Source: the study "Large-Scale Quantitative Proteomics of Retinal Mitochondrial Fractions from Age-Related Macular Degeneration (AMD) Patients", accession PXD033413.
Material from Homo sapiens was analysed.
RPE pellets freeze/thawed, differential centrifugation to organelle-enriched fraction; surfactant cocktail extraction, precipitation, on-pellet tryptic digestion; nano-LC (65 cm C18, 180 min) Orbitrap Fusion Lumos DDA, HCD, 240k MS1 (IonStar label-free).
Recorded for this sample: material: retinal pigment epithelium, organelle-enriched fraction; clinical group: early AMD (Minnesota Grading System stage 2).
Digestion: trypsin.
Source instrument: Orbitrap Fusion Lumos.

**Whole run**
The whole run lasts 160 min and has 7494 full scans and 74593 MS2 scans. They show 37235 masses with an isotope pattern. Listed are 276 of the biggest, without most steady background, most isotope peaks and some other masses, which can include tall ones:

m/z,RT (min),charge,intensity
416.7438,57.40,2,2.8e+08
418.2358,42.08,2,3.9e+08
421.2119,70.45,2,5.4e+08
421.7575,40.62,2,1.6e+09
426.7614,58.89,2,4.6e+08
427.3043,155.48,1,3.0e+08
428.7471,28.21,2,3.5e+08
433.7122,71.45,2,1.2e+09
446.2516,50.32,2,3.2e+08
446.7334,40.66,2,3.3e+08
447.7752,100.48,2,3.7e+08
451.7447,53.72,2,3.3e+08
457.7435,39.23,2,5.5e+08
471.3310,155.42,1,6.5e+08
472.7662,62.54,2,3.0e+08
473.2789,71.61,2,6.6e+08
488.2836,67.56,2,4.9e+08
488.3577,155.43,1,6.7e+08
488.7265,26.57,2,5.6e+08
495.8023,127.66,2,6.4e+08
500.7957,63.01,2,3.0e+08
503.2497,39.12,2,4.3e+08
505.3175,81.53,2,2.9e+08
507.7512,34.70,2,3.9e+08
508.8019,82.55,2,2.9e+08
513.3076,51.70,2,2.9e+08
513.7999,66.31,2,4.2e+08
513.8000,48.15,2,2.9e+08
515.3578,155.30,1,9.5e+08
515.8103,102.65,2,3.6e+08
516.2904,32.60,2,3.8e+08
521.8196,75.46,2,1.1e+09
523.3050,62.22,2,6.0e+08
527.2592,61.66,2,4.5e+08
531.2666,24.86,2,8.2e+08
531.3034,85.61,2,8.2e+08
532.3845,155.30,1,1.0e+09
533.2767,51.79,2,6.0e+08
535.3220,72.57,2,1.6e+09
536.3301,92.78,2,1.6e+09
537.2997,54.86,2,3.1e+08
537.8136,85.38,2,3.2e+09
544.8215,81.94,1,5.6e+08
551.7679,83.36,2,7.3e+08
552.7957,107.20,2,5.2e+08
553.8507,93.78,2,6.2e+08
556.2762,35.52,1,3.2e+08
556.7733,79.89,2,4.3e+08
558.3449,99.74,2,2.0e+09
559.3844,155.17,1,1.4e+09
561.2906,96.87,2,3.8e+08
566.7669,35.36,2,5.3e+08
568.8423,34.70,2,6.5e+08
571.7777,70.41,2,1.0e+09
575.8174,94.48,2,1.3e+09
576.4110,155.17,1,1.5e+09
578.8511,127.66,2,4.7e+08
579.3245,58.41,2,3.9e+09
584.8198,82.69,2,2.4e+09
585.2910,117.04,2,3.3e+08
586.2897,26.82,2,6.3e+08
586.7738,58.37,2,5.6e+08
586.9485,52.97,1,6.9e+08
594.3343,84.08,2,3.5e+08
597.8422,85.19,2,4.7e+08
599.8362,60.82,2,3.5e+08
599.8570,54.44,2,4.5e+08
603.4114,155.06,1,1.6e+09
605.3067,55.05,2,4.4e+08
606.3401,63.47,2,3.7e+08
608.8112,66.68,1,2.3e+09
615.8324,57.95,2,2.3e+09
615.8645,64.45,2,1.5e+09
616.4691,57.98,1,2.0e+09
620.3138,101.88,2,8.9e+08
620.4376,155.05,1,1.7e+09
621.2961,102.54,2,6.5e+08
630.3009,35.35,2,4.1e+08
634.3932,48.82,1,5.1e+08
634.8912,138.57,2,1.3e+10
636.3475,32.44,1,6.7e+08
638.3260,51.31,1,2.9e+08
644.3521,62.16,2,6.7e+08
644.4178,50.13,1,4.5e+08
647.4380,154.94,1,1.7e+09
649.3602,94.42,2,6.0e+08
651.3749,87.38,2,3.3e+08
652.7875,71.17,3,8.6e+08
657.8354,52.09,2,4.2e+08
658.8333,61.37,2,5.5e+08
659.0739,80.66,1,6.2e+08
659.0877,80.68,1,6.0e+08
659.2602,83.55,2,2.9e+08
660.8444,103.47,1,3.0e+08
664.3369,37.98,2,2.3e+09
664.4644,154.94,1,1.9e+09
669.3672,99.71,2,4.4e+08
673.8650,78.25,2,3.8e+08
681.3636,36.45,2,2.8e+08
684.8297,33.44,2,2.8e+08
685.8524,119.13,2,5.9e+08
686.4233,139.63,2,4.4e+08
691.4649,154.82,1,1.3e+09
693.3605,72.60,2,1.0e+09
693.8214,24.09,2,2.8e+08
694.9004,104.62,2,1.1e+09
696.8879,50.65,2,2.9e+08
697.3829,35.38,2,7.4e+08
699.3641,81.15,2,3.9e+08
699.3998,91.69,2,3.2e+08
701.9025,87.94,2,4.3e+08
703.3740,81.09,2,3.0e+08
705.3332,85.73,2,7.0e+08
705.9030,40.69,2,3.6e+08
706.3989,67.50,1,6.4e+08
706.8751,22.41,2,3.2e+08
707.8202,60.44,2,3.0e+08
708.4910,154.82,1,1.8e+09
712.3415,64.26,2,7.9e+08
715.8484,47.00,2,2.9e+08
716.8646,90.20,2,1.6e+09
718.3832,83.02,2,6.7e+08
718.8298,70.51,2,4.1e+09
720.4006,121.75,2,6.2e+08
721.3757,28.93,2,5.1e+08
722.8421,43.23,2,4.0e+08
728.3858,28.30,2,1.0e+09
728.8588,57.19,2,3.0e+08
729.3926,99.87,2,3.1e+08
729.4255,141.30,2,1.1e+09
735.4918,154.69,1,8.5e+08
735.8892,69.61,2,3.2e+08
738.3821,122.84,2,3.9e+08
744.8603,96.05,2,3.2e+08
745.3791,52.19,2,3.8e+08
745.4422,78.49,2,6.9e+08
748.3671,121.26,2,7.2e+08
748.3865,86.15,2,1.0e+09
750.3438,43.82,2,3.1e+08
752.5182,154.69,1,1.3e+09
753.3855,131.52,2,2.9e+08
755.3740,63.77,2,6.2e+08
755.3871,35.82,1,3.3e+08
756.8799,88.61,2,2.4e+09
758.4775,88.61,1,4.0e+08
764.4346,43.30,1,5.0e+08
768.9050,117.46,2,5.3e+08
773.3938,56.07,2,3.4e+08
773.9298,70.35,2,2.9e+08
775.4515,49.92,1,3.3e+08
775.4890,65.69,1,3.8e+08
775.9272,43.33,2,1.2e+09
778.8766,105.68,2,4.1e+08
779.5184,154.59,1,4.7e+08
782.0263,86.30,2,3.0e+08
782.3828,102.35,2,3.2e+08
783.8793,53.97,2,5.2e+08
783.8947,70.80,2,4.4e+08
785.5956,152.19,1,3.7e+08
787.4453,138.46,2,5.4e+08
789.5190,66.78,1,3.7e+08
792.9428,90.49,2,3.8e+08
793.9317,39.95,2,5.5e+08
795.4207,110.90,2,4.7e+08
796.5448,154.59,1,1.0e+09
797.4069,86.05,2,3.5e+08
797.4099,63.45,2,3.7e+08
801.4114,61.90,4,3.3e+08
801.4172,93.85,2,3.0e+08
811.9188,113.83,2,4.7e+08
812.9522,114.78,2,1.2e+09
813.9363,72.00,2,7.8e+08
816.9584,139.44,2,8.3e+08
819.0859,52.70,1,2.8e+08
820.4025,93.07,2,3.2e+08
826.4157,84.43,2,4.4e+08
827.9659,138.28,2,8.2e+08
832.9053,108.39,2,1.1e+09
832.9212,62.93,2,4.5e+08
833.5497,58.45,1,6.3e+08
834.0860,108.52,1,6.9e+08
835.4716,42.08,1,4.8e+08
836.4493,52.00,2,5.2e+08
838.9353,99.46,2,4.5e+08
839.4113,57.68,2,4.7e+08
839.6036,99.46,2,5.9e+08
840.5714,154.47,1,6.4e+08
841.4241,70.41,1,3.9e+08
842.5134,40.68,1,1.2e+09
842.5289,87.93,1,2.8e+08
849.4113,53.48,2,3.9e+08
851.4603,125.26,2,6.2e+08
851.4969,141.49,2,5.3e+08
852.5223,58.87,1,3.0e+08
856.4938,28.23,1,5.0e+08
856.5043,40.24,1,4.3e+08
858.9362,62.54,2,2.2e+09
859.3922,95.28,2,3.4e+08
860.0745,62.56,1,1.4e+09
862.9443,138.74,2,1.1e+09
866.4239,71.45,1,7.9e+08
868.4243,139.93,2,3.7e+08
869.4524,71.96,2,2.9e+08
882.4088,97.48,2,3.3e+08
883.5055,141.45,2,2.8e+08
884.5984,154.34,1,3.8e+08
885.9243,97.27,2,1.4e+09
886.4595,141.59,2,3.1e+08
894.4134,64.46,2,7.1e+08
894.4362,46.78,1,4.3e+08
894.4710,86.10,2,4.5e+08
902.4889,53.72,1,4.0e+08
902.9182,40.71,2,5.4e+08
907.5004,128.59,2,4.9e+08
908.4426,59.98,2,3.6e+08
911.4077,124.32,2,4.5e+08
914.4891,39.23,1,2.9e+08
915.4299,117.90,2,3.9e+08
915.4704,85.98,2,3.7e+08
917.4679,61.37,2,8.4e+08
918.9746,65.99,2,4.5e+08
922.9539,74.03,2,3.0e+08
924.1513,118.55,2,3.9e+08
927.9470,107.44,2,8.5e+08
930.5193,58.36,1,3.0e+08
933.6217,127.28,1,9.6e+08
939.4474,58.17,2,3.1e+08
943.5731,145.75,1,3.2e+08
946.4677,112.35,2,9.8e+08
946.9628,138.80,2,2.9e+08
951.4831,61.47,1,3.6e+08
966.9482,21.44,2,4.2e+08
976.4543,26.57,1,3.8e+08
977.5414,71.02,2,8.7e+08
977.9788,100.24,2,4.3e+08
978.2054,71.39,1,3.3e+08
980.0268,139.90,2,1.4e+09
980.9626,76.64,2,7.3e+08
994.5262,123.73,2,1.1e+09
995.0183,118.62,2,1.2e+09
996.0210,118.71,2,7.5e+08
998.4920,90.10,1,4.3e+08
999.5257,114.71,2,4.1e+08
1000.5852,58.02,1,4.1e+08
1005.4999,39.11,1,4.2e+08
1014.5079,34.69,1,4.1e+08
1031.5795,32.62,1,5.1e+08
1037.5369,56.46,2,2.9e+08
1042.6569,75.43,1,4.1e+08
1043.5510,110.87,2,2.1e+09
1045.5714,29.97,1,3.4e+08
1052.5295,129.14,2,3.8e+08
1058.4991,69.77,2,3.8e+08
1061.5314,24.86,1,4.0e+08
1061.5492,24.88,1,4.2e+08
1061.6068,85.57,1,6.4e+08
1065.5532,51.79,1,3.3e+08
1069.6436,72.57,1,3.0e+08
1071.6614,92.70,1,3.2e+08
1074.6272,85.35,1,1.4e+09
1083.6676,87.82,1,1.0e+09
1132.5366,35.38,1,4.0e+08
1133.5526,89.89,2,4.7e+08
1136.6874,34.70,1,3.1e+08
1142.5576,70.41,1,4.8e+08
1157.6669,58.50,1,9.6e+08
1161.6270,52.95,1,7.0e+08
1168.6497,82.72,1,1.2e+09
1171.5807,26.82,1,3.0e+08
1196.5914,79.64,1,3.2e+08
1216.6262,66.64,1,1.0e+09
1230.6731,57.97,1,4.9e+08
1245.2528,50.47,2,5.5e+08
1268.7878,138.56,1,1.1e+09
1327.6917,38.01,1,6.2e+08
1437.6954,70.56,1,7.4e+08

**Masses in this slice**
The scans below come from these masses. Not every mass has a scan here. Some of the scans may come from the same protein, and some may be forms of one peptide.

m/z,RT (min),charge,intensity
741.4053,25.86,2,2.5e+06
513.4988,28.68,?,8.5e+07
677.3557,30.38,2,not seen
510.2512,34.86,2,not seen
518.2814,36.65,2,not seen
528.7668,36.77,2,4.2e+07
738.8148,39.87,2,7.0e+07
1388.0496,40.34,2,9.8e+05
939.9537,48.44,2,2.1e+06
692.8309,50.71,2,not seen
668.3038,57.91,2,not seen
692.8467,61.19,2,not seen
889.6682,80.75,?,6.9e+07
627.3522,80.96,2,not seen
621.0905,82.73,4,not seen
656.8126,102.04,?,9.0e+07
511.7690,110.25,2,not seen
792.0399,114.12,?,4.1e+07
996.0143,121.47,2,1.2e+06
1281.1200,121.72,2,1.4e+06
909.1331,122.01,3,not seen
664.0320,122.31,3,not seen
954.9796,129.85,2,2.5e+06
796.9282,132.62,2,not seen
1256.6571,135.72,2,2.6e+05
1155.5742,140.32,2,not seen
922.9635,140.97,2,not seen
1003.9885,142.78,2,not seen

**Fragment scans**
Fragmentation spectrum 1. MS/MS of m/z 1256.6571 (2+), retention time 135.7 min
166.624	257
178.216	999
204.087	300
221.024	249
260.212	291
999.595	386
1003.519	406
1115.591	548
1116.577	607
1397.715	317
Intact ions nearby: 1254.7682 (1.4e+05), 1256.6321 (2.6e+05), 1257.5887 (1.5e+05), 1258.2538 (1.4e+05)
Annotated peaks:
m/z 1115.591: y9
m/z 1003.519: b8
m/z 1116.577: b9
m/z 1397.715: b12
Best match: WLRDTYPALPPSARPLEC[Carbamidomethyl]TIR, probability 60%; something unlisted, probability 40%

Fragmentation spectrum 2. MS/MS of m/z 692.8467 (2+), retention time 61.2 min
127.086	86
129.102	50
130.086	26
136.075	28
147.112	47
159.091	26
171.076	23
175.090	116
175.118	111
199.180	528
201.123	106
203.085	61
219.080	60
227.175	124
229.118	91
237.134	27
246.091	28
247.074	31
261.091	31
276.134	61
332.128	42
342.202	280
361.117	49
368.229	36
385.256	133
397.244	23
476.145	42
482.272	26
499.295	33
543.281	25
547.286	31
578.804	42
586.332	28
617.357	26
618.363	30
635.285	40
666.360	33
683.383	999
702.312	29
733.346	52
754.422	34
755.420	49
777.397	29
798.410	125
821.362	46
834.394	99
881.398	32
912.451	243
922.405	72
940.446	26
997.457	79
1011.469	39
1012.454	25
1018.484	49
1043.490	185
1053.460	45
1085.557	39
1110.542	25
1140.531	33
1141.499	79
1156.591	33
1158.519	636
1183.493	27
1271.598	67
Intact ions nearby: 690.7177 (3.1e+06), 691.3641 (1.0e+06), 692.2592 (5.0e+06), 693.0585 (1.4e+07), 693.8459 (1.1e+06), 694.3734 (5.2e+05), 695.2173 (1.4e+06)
Annotated peaks:
m/z 175.118: y1
m/z 385.256: y3
m/z 499.295: y4
m/z 586.332: y5
m/z 683.383: y6
m/z 798.410: y7
m/z 912.451: y8
m/z 1043.490: y9
m/z 1158.519: y10
m/z 1271.598: y11
m/z 227.175: b2
m/z 342.202: b3
m/z 702.312: b6
m/z 368.229: y3-NH3
m/z 482.272: y4-NH3
m/z 666.360: y6-NH3
m/z 1141.499: y10-NH3
m/z 199.180: a2
m/z 201.123: internal-ID-CO
m/z 219.080: internal-DM-CO
m/z 229.118: internal-ID
m/z 246.091: internal-MN
m/z 247.074: internal-DM
m/z 361.117: internal-DMN
m/z 476.145: internal-DMND
Best match: IIDMNDPSNPIR, probability 99%

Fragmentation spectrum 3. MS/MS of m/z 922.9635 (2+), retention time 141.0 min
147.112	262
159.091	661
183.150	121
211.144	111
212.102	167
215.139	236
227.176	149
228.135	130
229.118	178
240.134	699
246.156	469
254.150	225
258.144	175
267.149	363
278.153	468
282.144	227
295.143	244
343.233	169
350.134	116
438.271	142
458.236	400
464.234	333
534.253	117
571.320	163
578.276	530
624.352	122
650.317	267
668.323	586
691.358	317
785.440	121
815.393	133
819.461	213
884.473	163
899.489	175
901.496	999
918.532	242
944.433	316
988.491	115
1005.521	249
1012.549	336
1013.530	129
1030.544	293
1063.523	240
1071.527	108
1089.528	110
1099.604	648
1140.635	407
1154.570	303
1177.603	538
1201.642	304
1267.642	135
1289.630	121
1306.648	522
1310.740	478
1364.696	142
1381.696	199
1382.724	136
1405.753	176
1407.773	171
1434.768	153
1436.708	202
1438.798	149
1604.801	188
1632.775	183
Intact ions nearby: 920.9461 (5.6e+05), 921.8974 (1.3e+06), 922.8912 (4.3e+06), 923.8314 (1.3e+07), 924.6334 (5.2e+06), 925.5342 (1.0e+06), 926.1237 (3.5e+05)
Annotated peaks:
m/z 147.112: y1
m/z 278.153: y2
m/z 464.234: y3
m/z 578.276: y4
m/z 691.358: y5
m/z 901.496: y7
m/z 1030.544: y8
m/z 1177.603: y9
m/z 1306.648: y10
m/z 282.144: b3
m/z 668.323: b6
m/z 815.393: b7
m/z 944.433: b8
m/z 1154.570: b10
m/z 1381.696: b12
m/z 884.473: y7-NH3
m/z 1289.630: y10-NH3
m/z 650.317: b6-H2O
m/z 254.150: a3
m/z 183.150: internal-PL-CO
m/z 211.144: internal-PL
m/z 227.176: internal-LL
m/z 228.135: internal-LN
m/z 229.118: internal-VE
m/z 240.134: internal-EK-H2O
m/z 258.144: internal-EK
m/z 438.271: internal-PLLN
m/z 534.253: internal-EKEF
m/z 624.352: internal-PLLNW
m/z 159.091: immonium W
Best match: [Glu->pyro-Glu]-EAVEKEFEPLLNWMK, probability 70%; something unlisted, probability 30%

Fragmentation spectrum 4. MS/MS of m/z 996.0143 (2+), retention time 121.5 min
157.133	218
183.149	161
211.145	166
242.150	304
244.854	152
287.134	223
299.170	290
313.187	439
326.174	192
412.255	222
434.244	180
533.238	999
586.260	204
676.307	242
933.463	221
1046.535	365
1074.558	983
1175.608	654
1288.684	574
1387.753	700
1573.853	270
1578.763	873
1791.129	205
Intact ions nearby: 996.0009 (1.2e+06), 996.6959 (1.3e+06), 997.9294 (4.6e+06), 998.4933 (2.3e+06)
Annotated peaks:
m/z 1074.558: y10
m/z 1175.608: y11
m/z 1288.684: y12
m/z 1387.753: y13
m/z 1573.853: y15
m/z 287.134: b3
m/z 586.260: b6-H2O
Best match: TGQMSVVITPGVGVFEVDR, probability 90%
Probable second peptide in the scan: AIGAVPLIQGEYMIPC[Carbamidomethyl]EK, charge 2, m/z 995.01; its peaks: b3 242.150, b4 313.187, b5 412.255, y4 533.238

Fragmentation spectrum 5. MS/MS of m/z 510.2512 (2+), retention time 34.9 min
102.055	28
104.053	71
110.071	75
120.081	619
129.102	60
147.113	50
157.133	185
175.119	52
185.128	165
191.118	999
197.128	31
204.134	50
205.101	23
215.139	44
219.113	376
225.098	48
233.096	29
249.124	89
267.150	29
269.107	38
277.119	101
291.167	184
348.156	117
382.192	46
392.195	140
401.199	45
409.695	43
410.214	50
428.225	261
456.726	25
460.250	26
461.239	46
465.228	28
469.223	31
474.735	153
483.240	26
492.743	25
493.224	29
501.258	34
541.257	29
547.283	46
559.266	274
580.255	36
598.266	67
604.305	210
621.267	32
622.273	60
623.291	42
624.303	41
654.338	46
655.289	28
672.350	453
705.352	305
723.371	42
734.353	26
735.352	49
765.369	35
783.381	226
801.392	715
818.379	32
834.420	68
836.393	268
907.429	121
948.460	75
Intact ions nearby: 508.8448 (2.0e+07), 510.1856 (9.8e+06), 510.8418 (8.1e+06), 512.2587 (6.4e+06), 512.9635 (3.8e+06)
Annotated peaks:
m/z 147.113: y1
m/z 204.134: y2
m/z 291.167: y3
m/z 428.225: y4
m/z 559.266: y5
m/z 672.350: y6
m/z 801.392: y7
m/z 401.199: y7 2+
m/z 948.460: y8
m/z 474.735: y8 2+
m/z 219.113: b2
m/z 348.156: b3
m/z 461.239: b4
m/z 129.102: y1-H2O
m/z 410.214: y4-H2O
m/z 541.257: y5-H2O
m/z 654.338: y6-H2O
m/z 783.381: y7-H2O
m/z 392.195: y7-H2O 2+
m/z 191.118: a2
m/z 225.098: internal-HS
m/z 249.124: internal-FE-CO
m/z 269.107: internal-MH
m/z 277.119: internal-FE
m/z 382.192: internal-LMH
m/z 469.223: internal-LMHS
m/z 102.055: immonium E
m/z 104.053: immonium M
m/z 110.071: immonium H
m/z 120.081: immonium F
Best match: AFELMHSGK, probability 99%

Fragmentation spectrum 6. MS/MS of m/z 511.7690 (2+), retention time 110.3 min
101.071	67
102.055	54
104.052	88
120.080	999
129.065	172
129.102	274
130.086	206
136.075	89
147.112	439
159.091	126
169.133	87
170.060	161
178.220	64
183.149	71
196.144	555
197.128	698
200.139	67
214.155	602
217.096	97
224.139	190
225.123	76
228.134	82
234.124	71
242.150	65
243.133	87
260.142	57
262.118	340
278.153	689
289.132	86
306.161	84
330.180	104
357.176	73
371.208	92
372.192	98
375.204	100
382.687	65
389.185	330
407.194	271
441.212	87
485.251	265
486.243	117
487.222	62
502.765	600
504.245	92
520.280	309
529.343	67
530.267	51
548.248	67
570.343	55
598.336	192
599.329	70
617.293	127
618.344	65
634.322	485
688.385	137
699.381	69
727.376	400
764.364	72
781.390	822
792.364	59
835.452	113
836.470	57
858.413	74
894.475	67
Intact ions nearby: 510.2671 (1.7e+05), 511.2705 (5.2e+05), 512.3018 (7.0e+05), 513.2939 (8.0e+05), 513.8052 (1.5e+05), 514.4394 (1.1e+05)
Annotated peaks:
m/z 147.112: y1
m/z 278.153: y2
m/z 407.194: y3
m/z 520.280: y4
m/z 634.322: y5
m/z 781.390: y6
m/z 894.475: y7
m/z 242.150: b2
m/z 129.102: y1-H2O
m/z 130.086: y1-NH3
m/z 260.142: y2-H2O
m/z 389.185: y3-H2O
m/z 617.293: y5-NH3
m/z 764.364: y6-NH3
m/z 382.687: y6-NH3 2+
m/z 224.139: b2-H2O
m/z 225.123: b2-NH3
m/z 371.208: b3-H2O
m/z 372.192: b3-NH3
m/z 485.251: b4-H2O
m/z 598.336: b5-H2O
m/z 727.376: b6-H2O
m/z 858.413: b7-H2O
m/z 101.071: a1
m/z 214.155: a2
m/z 502.765: p-H2O 2+
m/z 200.139: internal-NI-CO
m/z 228.134: internal-NI
m/z 234.124: internal-FN-CO
m/z 243.133: internal-IE
m/z 262.118: internal-FN
m/z 357.176: internal-NIE
m/z 375.204: internal-IFN
m/z 504.245: internal-FNIE
m/z 102.055: immonium E
m/z 104.052: immonium M
m/z 120.080: immonium F
Best match: QIFNIEMK, probability 99%

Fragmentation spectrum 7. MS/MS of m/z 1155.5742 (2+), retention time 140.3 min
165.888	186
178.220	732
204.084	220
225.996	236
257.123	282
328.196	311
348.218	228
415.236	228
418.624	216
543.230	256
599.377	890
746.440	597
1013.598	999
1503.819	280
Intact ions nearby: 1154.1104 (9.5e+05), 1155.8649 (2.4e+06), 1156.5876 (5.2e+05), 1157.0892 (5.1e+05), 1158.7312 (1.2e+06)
Annotated peaks:
m/z 599.377: y5
m/z 746.440: y6
m/z 1013.598: y9
m/z 1503.819: y13
m/z 257.123: b3
Best match: AANVC[Carbamidomethyl]YQEFDVPAVFPIELK, probability 90%

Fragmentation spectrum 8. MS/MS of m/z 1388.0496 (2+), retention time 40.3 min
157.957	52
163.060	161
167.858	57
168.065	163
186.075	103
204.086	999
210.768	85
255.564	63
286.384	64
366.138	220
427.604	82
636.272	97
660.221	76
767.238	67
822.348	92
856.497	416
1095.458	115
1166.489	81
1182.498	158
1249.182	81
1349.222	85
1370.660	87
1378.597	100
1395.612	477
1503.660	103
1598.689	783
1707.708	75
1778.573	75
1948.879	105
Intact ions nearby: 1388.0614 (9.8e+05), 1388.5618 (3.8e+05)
Annotated peaks:
m/z 636.272: y5
m/z 822.348: y6
m/z 1095.458: y8
m/z 1182.498: y9
m/z 168.065: oxonium HexNAc-2H2O
m/z 186.075: oxonium HexNAc-H2O
m/z 204.086: oxonium HexNAc
m/z 366.138: oxonium HexHexNAc
m/z 1395.612: Y0
m/z 1598.689: Y1
Best match: N[Glycan:HexNAc2Hex6]VSC[Carbamidomethyl]LWC[Carbamidomethyl]NTNK at M+1, probability 90%

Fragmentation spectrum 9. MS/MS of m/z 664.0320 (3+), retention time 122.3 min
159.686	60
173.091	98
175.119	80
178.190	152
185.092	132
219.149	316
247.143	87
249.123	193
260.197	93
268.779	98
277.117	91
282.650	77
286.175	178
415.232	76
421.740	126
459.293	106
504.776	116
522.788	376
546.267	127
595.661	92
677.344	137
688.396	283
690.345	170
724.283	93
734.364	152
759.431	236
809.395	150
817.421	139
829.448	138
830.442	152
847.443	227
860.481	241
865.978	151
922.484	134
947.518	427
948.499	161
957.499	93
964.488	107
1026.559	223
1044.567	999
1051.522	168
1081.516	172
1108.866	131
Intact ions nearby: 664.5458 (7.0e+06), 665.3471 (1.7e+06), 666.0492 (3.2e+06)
Annotated peaks:
m/z 260.197: y2
m/z 459.293: y4
m/z 688.396: y6
m/z 759.431: y7
m/z 860.481: y8
m/z 947.518: y9
m/z 1044.567: y10
m/z 522.788: y10 2+
m/z 173.091: b2
m/z 286.175: b3
m/z 677.344: b6
m/z 847.443: b8
m/z 421.740: y8-H2O 2+
m/z 1026.559: y10-H2O
m/z 829.448: b8-H2O
m/z 185.092: internal-PS
Best match: TALYDLLGVPSTATQAQIK, probability 99%

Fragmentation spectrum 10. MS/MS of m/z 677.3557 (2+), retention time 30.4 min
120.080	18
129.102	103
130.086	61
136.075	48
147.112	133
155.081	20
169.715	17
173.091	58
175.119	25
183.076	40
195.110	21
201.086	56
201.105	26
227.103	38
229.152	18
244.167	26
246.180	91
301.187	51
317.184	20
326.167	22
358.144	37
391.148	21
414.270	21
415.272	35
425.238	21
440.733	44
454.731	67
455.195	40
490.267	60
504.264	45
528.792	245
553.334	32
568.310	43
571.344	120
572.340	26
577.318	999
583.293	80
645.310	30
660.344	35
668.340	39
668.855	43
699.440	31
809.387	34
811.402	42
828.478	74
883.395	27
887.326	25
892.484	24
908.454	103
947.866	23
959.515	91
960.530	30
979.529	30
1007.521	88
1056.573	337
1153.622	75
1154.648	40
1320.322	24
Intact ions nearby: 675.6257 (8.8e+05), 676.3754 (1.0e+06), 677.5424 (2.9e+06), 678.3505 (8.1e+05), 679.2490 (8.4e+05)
Annotated peaks:
m/z 147.112: y1
m/z 246.180: y2
m/z 571.344: y5
m/z 699.440: y6
m/z 828.478: y7
m/z 959.515: y8
m/z 1056.573: y9
m/z 528.792: y9 2+
m/z 1153.622: y10
m/z 577.318: y10 2+
m/z 201.086: b2
m/z 129.102: y1-H2O
m/z 130.086: y1-NH3
m/z 229.152: y2-NH3
m/z 553.334: y5-H2O
m/z 568.310: y10-H2O 2+
m/z 183.076: b2-H2O
m/z 173.091: a2
m/z 668.340: p-H2O 2+
m/z 195.110: internal-PP
m/z 227.103: internal-PE
m/z 326.167: internal-PEV
m/z 358.144: internal-PME
m/z 425.238: internal-PEVV
m/z 455.195: internal-PPME
m/z 583.293: internal-PPMEK
Best match: EAPPMEKPEVVK, probability 99%

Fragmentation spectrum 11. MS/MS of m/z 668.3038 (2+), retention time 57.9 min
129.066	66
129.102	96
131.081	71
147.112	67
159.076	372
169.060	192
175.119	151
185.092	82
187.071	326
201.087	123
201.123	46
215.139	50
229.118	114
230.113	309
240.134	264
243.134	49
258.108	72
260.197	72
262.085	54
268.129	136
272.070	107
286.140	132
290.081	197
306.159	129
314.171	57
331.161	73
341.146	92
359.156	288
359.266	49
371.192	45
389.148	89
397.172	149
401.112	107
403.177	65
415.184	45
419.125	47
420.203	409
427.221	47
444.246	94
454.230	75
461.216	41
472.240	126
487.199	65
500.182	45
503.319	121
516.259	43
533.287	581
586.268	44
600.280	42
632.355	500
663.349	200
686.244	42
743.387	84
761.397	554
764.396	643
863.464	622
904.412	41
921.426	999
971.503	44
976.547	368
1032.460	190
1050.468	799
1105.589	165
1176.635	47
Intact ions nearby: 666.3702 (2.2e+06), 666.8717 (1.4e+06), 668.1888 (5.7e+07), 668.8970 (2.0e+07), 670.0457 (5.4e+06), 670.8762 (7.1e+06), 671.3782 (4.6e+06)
Annotated peaks:
m/z 175.119: y1
m/z 306.159: y2
m/z 420.203: y3
m/z 533.287: y4
m/z 632.355: y5
m/z 761.397: y6
m/z 921.426: y7
m/z 461.216: y7 2+
m/z 1050.468: y8
m/z 187.071: b2
m/z 286.140: b3
m/z 415.184: b4
m/z 403.177: y3-NH3
m/z 516.259: y4-NH3
m/z 743.387: y6-H2O
m/z 1032.460: y8-H2O
m/z 169.060: b2-H2O
m/z 268.129: b3-H2O
m/z 397.172: b4-H2O
m/z 686.244: b6-H2O
m/z 159.076: a2
m/z 201.123: internal-VE-CO
m/z 229.118: internal-VE
m/z 262.085: internal-EC[Carbamidomethyl]-CO
m/z 272.070: internal-EC[Carbamidomethyl]-H2O
m/z 290.081: internal-EC[Carbamidomethyl]
m/z 389.148: internal-VEC[Carbamidomethyl]
m/z 401.112: internal-EC[Carbamidomethyl]E-H2O
m/z 419.125: internal-EC[Carbamidomethyl]E
Best match: EGVEC[Carbamidomethyl]EVINMR, probability 99%
Probable second peptide in the scan: TGAELVTC[Carbamidomethyl]GSVLK, charge 2, m/z 667.85; its peaks: y1 147.112, b3 230.113, y2 260.197, b4 359.156, y3 359.266, b5 472.240, y5 503.319, y6 663.349, y7 764.396, y8 863.464, y9 976.547, y10 1105.589, y11 1176.635

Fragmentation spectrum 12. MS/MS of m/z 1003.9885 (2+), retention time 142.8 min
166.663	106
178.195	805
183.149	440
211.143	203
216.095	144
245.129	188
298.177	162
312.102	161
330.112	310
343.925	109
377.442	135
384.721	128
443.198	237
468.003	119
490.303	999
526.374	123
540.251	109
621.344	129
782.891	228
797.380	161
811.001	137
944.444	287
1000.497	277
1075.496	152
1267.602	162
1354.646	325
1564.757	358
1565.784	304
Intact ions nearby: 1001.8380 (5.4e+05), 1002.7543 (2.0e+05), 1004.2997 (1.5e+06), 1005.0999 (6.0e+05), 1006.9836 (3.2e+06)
Annotated peaks:
m/z 490.303: y4
m/z 621.344: y5
m/z 1267.602: y10
m/z 1354.646: y11
m/z 1564.757: y13
m/z 782.891: y13 2+
m/z 330.112: b3
m/z 443.198: b4
m/z 540.251: b5
m/z 312.102: b3-H2O
m/z 183.149: internal-LP-CO
m/z 211.143: internal-LP
m/z 245.129: internal-PF
m/z 298.177: internal-PLS
Best match: C[Pyro-carbamidomethyl]SVLPLSQNQEFMPFVK, probability 40%; something unlisted, probability 60%

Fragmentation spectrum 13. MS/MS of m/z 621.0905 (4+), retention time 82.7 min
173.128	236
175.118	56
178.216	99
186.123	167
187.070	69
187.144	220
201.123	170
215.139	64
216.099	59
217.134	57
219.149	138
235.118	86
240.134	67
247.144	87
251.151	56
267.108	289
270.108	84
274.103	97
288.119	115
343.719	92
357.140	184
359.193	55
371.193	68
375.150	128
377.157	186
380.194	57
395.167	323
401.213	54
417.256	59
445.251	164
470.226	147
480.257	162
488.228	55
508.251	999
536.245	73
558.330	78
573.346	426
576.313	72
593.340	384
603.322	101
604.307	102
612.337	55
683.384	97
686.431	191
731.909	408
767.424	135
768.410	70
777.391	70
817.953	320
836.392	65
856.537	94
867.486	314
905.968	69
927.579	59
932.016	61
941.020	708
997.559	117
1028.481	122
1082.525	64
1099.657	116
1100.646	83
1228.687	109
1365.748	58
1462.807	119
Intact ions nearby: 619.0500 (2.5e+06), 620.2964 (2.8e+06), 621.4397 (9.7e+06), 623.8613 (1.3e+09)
Annotated peaks:
m/z 417.256: y3
m/z 573.346: y5
m/z 686.431: y6
m/z 343.719: y6 2+
m/z 856.537: y8
m/z 927.579: y9
m/z 1099.657: y11
m/z 1365.748: y13
m/z 683.384: y13 2+
m/z 1462.807: y14
m/z 731.909: y14 2+
m/z 767.424: y15 2+
m/z 817.953: y16 2+
m/z 867.486: y17 2+
m/z 941.020: y18 2+
m/z 997.559: y19 2+
m/z 201.123: b2
m/z 932.016: y18-H2O 2+
m/z 240.134: b3-H2O
m/z 470.226: b5-H2O
m/z 173.128: a2
m/z 187.070: internal-GE
m/z 187.144: internal-TI-CO
m/z 215.139: internal-TI
m/z 219.149: internal-FV-CO
m/z 235.118: internal-PH
m/z 247.144: internal-FV
m/z 267.108: internal-HE
m/z 270.108: internal-GET-H2O
m/z 274.103: internal-SGE
m/z 288.119: internal-GET
m/z 375.150: internal-SGET
m/z 536.245: internal-PHEAT
Best match: ISGETIFVTAPHEATAGIIGVNRK, probability 99%

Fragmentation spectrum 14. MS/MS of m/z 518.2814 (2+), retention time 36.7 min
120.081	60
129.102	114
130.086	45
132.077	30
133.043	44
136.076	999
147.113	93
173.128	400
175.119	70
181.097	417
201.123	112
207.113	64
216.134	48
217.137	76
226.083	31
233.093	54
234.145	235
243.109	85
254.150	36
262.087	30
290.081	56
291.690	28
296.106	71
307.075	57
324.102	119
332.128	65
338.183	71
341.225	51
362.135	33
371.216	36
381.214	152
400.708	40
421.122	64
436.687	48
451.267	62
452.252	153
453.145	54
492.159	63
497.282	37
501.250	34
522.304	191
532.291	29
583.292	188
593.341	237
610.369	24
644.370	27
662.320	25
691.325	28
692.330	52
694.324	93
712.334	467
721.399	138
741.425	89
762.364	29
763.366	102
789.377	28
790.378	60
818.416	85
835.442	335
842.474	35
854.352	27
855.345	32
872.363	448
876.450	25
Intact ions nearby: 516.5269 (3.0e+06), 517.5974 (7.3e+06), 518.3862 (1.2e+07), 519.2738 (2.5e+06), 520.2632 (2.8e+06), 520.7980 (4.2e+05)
Annotated peaks:
m/z 175.119: y1
m/z 338.183: y2
m/z 451.267: y3
m/z 522.304: y4
m/z 593.341: y5
m/z 721.399: y6
m/z 835.442: y7
m/z 201.123: b2
m/z 818.416: y7-NH3
m/z 173.128: a2
m/z 136.076: immonium Y
Best match: SLNQAALYR, probability 99%

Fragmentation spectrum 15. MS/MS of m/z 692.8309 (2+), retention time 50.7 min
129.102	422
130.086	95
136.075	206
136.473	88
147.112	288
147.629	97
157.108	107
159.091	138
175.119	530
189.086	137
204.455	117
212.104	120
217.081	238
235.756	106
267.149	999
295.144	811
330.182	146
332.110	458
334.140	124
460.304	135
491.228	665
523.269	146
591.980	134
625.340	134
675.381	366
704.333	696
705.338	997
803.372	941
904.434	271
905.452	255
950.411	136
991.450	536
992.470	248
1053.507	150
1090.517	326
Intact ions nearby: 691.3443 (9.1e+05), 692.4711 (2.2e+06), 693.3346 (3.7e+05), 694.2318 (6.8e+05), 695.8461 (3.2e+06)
Annotated peaks:
m/z 147.112: y1
m/z 491.228: y4
m/z 803.372: y7
m/z 991.450: y9
m/z 1090.517: y10
m/z 295.144: b2
m/z 129.102: y1-H2O
m/z 130.086: y1-NH3
m/z 267.149: a2
m/z 189.086: internal-ST
Best match: FFVSTPSQPSC[Carbamidomethyl]K, probability 99%

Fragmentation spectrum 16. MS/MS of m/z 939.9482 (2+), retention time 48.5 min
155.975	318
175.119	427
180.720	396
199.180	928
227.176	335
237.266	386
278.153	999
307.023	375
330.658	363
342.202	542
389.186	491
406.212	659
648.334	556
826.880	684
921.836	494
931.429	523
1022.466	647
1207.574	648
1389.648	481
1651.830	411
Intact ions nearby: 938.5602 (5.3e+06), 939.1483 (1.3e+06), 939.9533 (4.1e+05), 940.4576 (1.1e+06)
Annotated peaks:
m/z 278.153: y2
m/z 406.212: y3
m/z 648.334: y5
m/z 1022.466: y8
m/z 1207.574: y10
m/z 826.880: y14 2+
m/z 227.176: b2
m/z 342.202: b3
m/z 389.186: y3-NH3
m/z 199.180: a2
m/z 931.429: p-NH3 2+
Best match: ILDSNEGKNEMEIQMK, probability 90%

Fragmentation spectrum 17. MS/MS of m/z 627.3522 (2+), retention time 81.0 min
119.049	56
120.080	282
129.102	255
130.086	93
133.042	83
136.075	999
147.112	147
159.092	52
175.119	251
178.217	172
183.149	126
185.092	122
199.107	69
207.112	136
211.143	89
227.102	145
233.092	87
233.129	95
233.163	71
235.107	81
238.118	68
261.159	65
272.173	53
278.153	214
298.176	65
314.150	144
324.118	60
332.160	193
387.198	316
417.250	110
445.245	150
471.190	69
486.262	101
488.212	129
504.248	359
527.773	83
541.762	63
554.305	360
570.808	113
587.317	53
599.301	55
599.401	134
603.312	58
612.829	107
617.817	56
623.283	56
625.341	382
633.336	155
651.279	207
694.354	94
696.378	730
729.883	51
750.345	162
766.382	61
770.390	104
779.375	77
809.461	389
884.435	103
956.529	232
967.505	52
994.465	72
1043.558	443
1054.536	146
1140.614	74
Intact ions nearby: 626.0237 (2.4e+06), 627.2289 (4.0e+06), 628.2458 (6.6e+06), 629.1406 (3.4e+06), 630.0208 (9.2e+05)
Annotated peaks:
m/z 175.119: y1
m/z 272.173: y2
m/z 554.305: y5
m/z 625.341: y6
m/z 696.378: y7
m/z 809.461: y8
m/z 956.529: y9
m/z 1043.558: y10
m/z 1140.614: y11
m/z 570.808: y11 2+
m/z 211.143: b2
m/z 298.176: b3
m/z 445.245: b4
m/z 183.149: a2
m/z 417.250: a4
m/z 314.150: internal-PSF-H2O
m/z 332.160: internal-PSF
m/z 587.317: internal-PSFLAA
m/z 120.080: immonium F
Best match: LPSFLAAPNAPR, probability 99%

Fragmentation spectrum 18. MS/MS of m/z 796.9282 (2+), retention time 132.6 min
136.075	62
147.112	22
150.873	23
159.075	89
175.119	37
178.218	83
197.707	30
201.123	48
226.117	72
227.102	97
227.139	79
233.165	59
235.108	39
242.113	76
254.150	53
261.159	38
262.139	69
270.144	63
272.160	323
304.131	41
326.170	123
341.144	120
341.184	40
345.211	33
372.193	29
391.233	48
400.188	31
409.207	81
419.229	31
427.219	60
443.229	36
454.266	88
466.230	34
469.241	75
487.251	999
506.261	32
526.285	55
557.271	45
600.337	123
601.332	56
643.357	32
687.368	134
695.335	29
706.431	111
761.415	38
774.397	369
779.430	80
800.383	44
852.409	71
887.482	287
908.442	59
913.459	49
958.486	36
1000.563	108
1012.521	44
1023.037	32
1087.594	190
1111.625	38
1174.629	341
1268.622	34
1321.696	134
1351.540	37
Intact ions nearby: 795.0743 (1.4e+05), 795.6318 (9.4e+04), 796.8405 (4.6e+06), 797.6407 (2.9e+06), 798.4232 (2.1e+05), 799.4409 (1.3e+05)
Annotated peaks:
m/z 147.112: y1
m/z 262.139: y2
m/z 487.251: y4
m/z 600.337: y5
m/z 687.368: y6
m/z 774.397: y7
m/z 887.482: y8
m/z 1000.563: y9
m/z 1087.594: y10
m/z 1174.629: y11
m/z 1321.696: y12
m/z 159.075: b2
m/z 272.160: b3
m/z 419.229: b4
m/z 506.261: b5
m/z 469.241: y4-H2O
m/z 254.150: b3-H2O
m/z 391.233: a4
m/z 201.123: internal-SL
m/z 226.117: internal-PQ
m/z 233.165: internal-LF-CO
m/z 235.108: internal-FS
m/z 261.159: internal-LF
m/z 341.144: internal-PQD
Best match: SALFSSLLSSLPQDK, probability 99%

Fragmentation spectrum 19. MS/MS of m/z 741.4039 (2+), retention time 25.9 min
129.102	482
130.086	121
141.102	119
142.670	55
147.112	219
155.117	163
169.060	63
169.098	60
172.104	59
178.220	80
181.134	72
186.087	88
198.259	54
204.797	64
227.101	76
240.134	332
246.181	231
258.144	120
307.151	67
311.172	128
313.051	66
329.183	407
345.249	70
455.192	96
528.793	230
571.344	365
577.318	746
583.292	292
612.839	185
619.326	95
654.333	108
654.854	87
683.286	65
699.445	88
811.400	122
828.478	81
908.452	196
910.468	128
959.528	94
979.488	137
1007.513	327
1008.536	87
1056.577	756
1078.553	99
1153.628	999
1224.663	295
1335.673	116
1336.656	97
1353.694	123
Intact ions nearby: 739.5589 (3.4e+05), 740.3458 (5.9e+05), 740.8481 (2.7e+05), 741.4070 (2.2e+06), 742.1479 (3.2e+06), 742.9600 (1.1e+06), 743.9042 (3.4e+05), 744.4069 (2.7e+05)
Compared with scan 10, this peptide measures about 128.10 Da heavier. Recurring here: that scan's y5, y6, y7, y8, y9, y9 2+, y10 and y10 2+. Moved by the same mass: scan 10's b2 to 329.183 (b3 here).
Annotated peaks:
m/z 147.112: y1
m/z 246.181: y2
m/z 345.249: y3
m/z 571.344: y5
m/z 699.445: y6
m/z 828.478: y7
m/z 959.528: y8
m/z 1056.577: y9
m/z 528.793: y9 2+
m/z 1153.628: y10
m/z 577.318: y10 2+
m/z 1224.663: y11
m/z 612.839: y11 2+
m/z 1353.694: y12
m/z 258.144: b2
m/z 329.183: b3
m/z 654.333: b6
m/z 129.102: y1-H2O
m/z 130.086: y1-NH3
m/z 240.134: b2-H2O
m/z 311.172: b3-H2O
m/z 141.102: internal-AP-CO
m/z 169.098: internal-AP
m/z 227.101: internal-PE
m/z 583.292: internal-PPMEK
Best match: KEAPPMEKPEVVK, probability 99%

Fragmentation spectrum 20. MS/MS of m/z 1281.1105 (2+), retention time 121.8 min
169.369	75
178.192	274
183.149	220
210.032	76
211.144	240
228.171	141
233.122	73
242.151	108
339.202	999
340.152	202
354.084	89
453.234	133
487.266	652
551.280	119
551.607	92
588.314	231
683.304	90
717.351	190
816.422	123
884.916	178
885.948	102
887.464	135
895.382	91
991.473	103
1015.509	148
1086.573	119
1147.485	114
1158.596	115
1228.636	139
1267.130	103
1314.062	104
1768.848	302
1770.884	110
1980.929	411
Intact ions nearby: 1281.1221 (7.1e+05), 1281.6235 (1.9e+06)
Annotated peaks:
m/z 487.266: y4
m/z 588.314: y5
m/z 717.351: y6
m/z 816.422: y7
m/z 887.464: y8
m/z 1015.509: y9
m/z 1086.573: y10
m/z 1228.636: y12
m/z 1768.848: y18
m/z 884.916: y18 2+
m/z 1980.929: y20
m/z 340.152: b3
m/z 453.234: b4
m/z 183.149: internal-PL-CO
m/z 211.144: internal-PL
m/z 242.151: internal-LQ
m/z 339.202: internal-PLQ
m/z 551.280: internal-PLQPD
Best match: [Acetyl]-AEPLQPDPGAAEDAAAQAVETPGWK, probability 99%

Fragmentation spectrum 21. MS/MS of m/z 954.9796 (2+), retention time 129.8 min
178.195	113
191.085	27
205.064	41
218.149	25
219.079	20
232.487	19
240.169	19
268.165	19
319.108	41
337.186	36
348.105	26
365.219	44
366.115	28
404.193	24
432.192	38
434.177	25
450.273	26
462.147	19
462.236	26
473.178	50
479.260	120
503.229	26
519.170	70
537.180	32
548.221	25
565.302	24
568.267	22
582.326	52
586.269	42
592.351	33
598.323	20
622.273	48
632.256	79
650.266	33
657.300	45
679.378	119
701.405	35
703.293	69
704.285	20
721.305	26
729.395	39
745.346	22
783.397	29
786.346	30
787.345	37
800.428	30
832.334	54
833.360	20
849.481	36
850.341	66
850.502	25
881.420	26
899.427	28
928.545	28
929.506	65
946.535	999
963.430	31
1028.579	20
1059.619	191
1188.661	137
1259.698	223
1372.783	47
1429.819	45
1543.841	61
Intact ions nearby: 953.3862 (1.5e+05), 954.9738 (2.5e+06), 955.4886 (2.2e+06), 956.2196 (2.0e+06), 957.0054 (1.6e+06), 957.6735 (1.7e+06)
Annotated peaks:
m/z 218.149: y2
m/z 365.219: y3
m/z 479.260: y4
m/z 592.351: y5
m/z 679.378: y6
m/z 849.481: y8
m/z 946.535: y9
m/z 1059.619: y10
m/z 1188.661: y11
m/z 1259.698: y12
m/z 1372.783: y13
m/z 1543.841: y16
m/z 219.079: b2
m/z 366.115: b3
m/z 537.180: b6
m/z 650.266: b7
m/z 721.305: b8
m/z 850.341: b9
m/z 963.430: b10
m/z 462.236: y4-NH3
m/z 929.506: y9-NH3
m/z 348.105: b3-H2O
m/z 462.147: b5-H2O
m/z 473.178: b6-CH4SO
m/z 519.170: b6-H2O
m/z 586.269: b7-CH4SO
m/z 632.256: b7-H2O
m/z 657.300: b8-CH4SO
m/z 703.293: b8-H2O
m/z 786.346: b9-CH4SO
m/z 832.334: b9-H2O
m/z 899.427: b10-CH4SO
m/z 191.085: a2
m/z 622.273: a7
m/z 205.064: internal-M[Oxidation]G
m/z 268.165: internal-IPG
m/z 319.108: internal-M[Oxidation]GGG
m/z 582.326: internal-PGLSIN
Best match: SMM[Oxidation]GGGLAEIPGLSINFAK, probability 95%

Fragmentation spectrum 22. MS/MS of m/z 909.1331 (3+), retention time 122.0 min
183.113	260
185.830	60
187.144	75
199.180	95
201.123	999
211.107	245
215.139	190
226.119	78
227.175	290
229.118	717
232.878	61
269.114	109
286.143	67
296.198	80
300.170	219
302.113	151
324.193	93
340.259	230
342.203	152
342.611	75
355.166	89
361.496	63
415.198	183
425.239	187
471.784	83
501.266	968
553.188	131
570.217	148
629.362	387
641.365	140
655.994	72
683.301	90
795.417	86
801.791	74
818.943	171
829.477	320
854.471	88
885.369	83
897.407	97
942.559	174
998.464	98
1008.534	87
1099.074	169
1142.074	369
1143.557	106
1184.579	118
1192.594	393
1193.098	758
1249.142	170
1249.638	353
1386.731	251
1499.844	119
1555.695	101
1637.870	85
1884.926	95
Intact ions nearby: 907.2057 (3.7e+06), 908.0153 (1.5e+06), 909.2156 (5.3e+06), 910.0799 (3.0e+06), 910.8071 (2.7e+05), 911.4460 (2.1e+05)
Annotated peaks:
m/z 501.266: y4
m/z 629.362: y5
m/z 829.477: y7
m/z 942.559: y8
m/z 471.784: y8 2+
m/z 1386.731: y12
m/z 818.943: y14 2+
m/z 854.471: y15 2+
m/z 1142.074: y20 2+
m/z 1192.594: y21 2+
m/z 1249.142: y22 2+
m/z 229.118: b2
m/z 342.203: b3
m/z 211.107: b2-H2O
m/z 324.193: b3-H2O
m/z 425.239: b4-H2O
m/z 201.123: a2
m/z 187.144: internal-IT-CO
m/z 199.180: internal-LL-CO
m/z 215.139: internal-IT
m/z 226.119: internal-PQ
m/z 227.175: internal-LL
m/z 1193.098: y21 2+ iso1
m/z 1249.638: y22 2+ iso1
Best match: EVITSDELMAHLGNC[Carbamidomethyl]LLSIKPQEK, probability 90%

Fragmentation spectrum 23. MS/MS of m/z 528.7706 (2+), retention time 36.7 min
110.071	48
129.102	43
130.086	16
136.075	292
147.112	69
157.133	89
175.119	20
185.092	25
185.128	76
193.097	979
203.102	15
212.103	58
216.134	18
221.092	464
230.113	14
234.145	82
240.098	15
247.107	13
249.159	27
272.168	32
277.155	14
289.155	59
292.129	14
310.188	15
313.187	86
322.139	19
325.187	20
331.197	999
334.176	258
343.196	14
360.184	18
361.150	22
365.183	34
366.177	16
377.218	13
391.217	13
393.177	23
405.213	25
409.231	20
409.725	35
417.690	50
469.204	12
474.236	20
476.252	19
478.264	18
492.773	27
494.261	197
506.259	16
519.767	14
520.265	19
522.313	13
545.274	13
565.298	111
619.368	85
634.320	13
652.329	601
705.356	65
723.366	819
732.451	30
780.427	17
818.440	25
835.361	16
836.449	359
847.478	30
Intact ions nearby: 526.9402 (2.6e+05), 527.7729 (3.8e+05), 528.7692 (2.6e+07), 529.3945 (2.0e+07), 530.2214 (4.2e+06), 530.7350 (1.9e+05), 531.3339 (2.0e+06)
Annotated peaks:
m/z 147.112: y1
m/z 234.145: y2
m/z 331.197: y3
m/z 494.261: y4
m/z 565.298: y5
m/z 652.329: y6
m/z 723.366: y7
m/z 836.449: y8
m/z 221.092: b2
m/z 334.176: b3
m/z 405.213: b4
m/z 129.102: y1-H2O
m/z 130.086: y1-NH3
m/z 216.134: y2-H2O
m/z 313.187: y3-H2O
m/z 476.252: y4-H2O
m/z 634.320: y6-H2O
m/z 705.356: y7-H2O
m/z 818.440: y8-H2O
m/z 409.725: y8-H2O 2+
m/z 474.236: b5-H2O
m/z 545.274: b6-H2O
m/z 193.097: a2
m/z 377.218: a4
m/z 519.767: p-H2O 2+
m/z 157.133: internal-LA-CO
m/z 185.092: internal-PS
m/z 185.128: internal-LA
m/z 212.103: internal-ASA-H2O
m/z 230.113: internal-ASA
m/z 249.159: internal-YL-CO
m/z 277.155: internal-YL
m/z 322.139: internal-SAY
m/z 343.196: internal-LASA
m/z 393.177: internal-ASAY
m/z 136.075: immonium Y
m/z 520.265: p-H2O 2+ iso1
Best match: GYLASAYPSK, probability 99%

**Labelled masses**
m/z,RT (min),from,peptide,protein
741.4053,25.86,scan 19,KEAPPMEKPEVVK,RPS15
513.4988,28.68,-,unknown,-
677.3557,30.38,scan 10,EAPPMEKPEVVK,RPS15
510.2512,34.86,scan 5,AFELMHSGK,ADH5
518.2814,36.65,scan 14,SLNQAALYR,HSD17B4
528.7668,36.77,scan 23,GYLASAYPSK,SLC6A20
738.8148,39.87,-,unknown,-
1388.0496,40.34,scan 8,N[Glycan:HexNAc2Hex6]VSC[Carbamidomethyl]LWC[Carbamidomethyl]NTNK at M+1,PTTG1IP
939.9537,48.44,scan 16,ILDSNEGKNEMEIQMK,TRPM7
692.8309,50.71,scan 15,FFVSTPSQPSC[Carbamidomethyl]K,TRPM7
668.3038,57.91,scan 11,EGVEC[Carbamidomethyl]EVINMR,PDHB
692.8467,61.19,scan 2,IIDMNDPSNPIR,CLTC
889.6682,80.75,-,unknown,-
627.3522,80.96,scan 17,LPSFLAAPNAPR,PYROXD2
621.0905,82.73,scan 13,ISGETIFVTAPHEATAGIIGVNRK,CLTC
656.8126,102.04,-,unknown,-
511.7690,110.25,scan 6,QIFNIEMK,CLTC (or a close relative)
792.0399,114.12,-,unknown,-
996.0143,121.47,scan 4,TGQMSVVITPGVGVFEVDR,DEPDC5
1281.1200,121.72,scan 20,[Acetyl]-AEPLQPDPGAAEDAAAQAVETPGWK,HEBP2
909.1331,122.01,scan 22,EVITSDELMAHLGNC[Carbamidomethyl]LLSIKPQEK,MINDY1
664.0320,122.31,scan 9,TALYDLLGVPSTATQAQIK,DNAJC30
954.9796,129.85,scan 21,SMM[Oxidation]GGGLAEIPGLSINFAK,HSD17B4
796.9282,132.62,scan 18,SALFSSLLSSLPQDK,CRYBG1
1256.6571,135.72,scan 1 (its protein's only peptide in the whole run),WLRDTYPALPPSARPLEC[Carbamidomethyl]TIR (uncertain),"JMJD8, if the peptide is right (rests on one peptide)"
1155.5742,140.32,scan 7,AANVC[Carbamidomethyl]YQEFDVPAVFPIELK,SETD9
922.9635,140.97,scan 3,[Glu->pyro-Glu]-EAVEKEFEPLLNWMK (uncertain),"HSP90B1, if the peptide is right"
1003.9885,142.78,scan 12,C[Pyro-carbamidomethyl]SVLPLSQNQEFMPFVK (only a guess),"GARS1, if the peptide is right"

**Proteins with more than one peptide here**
- Scans 2, 6 and 13: 3 peptides of Clathrin heavy chain 1 (CLTC, Q00610). These scans cover residues 52-63, 89-96 and 298-321 of its 1675 residues. 1 of the peptides could also come from a close relative.
- Scans 10 and 19: 2 peptides of Small ribosomal subunit protein uS19 (RPS15, P62841). These scans cover residues 65-77 of its 145 residues.
- Scans 14 and 21: 2 peptides of Peroxisomal multifunctional enzyme type 2 (HSD17B4, P51659). These scans cover residues 385-403 and 498-506 of its 736 residues.
- Scans 15 and 16: 2 peptides of Transient receptor potential cation channel subfamily M member 7 (TRPM7, Q96QT4). These scans cover residues 820-835 and 1401-1412 of its 1865 residues.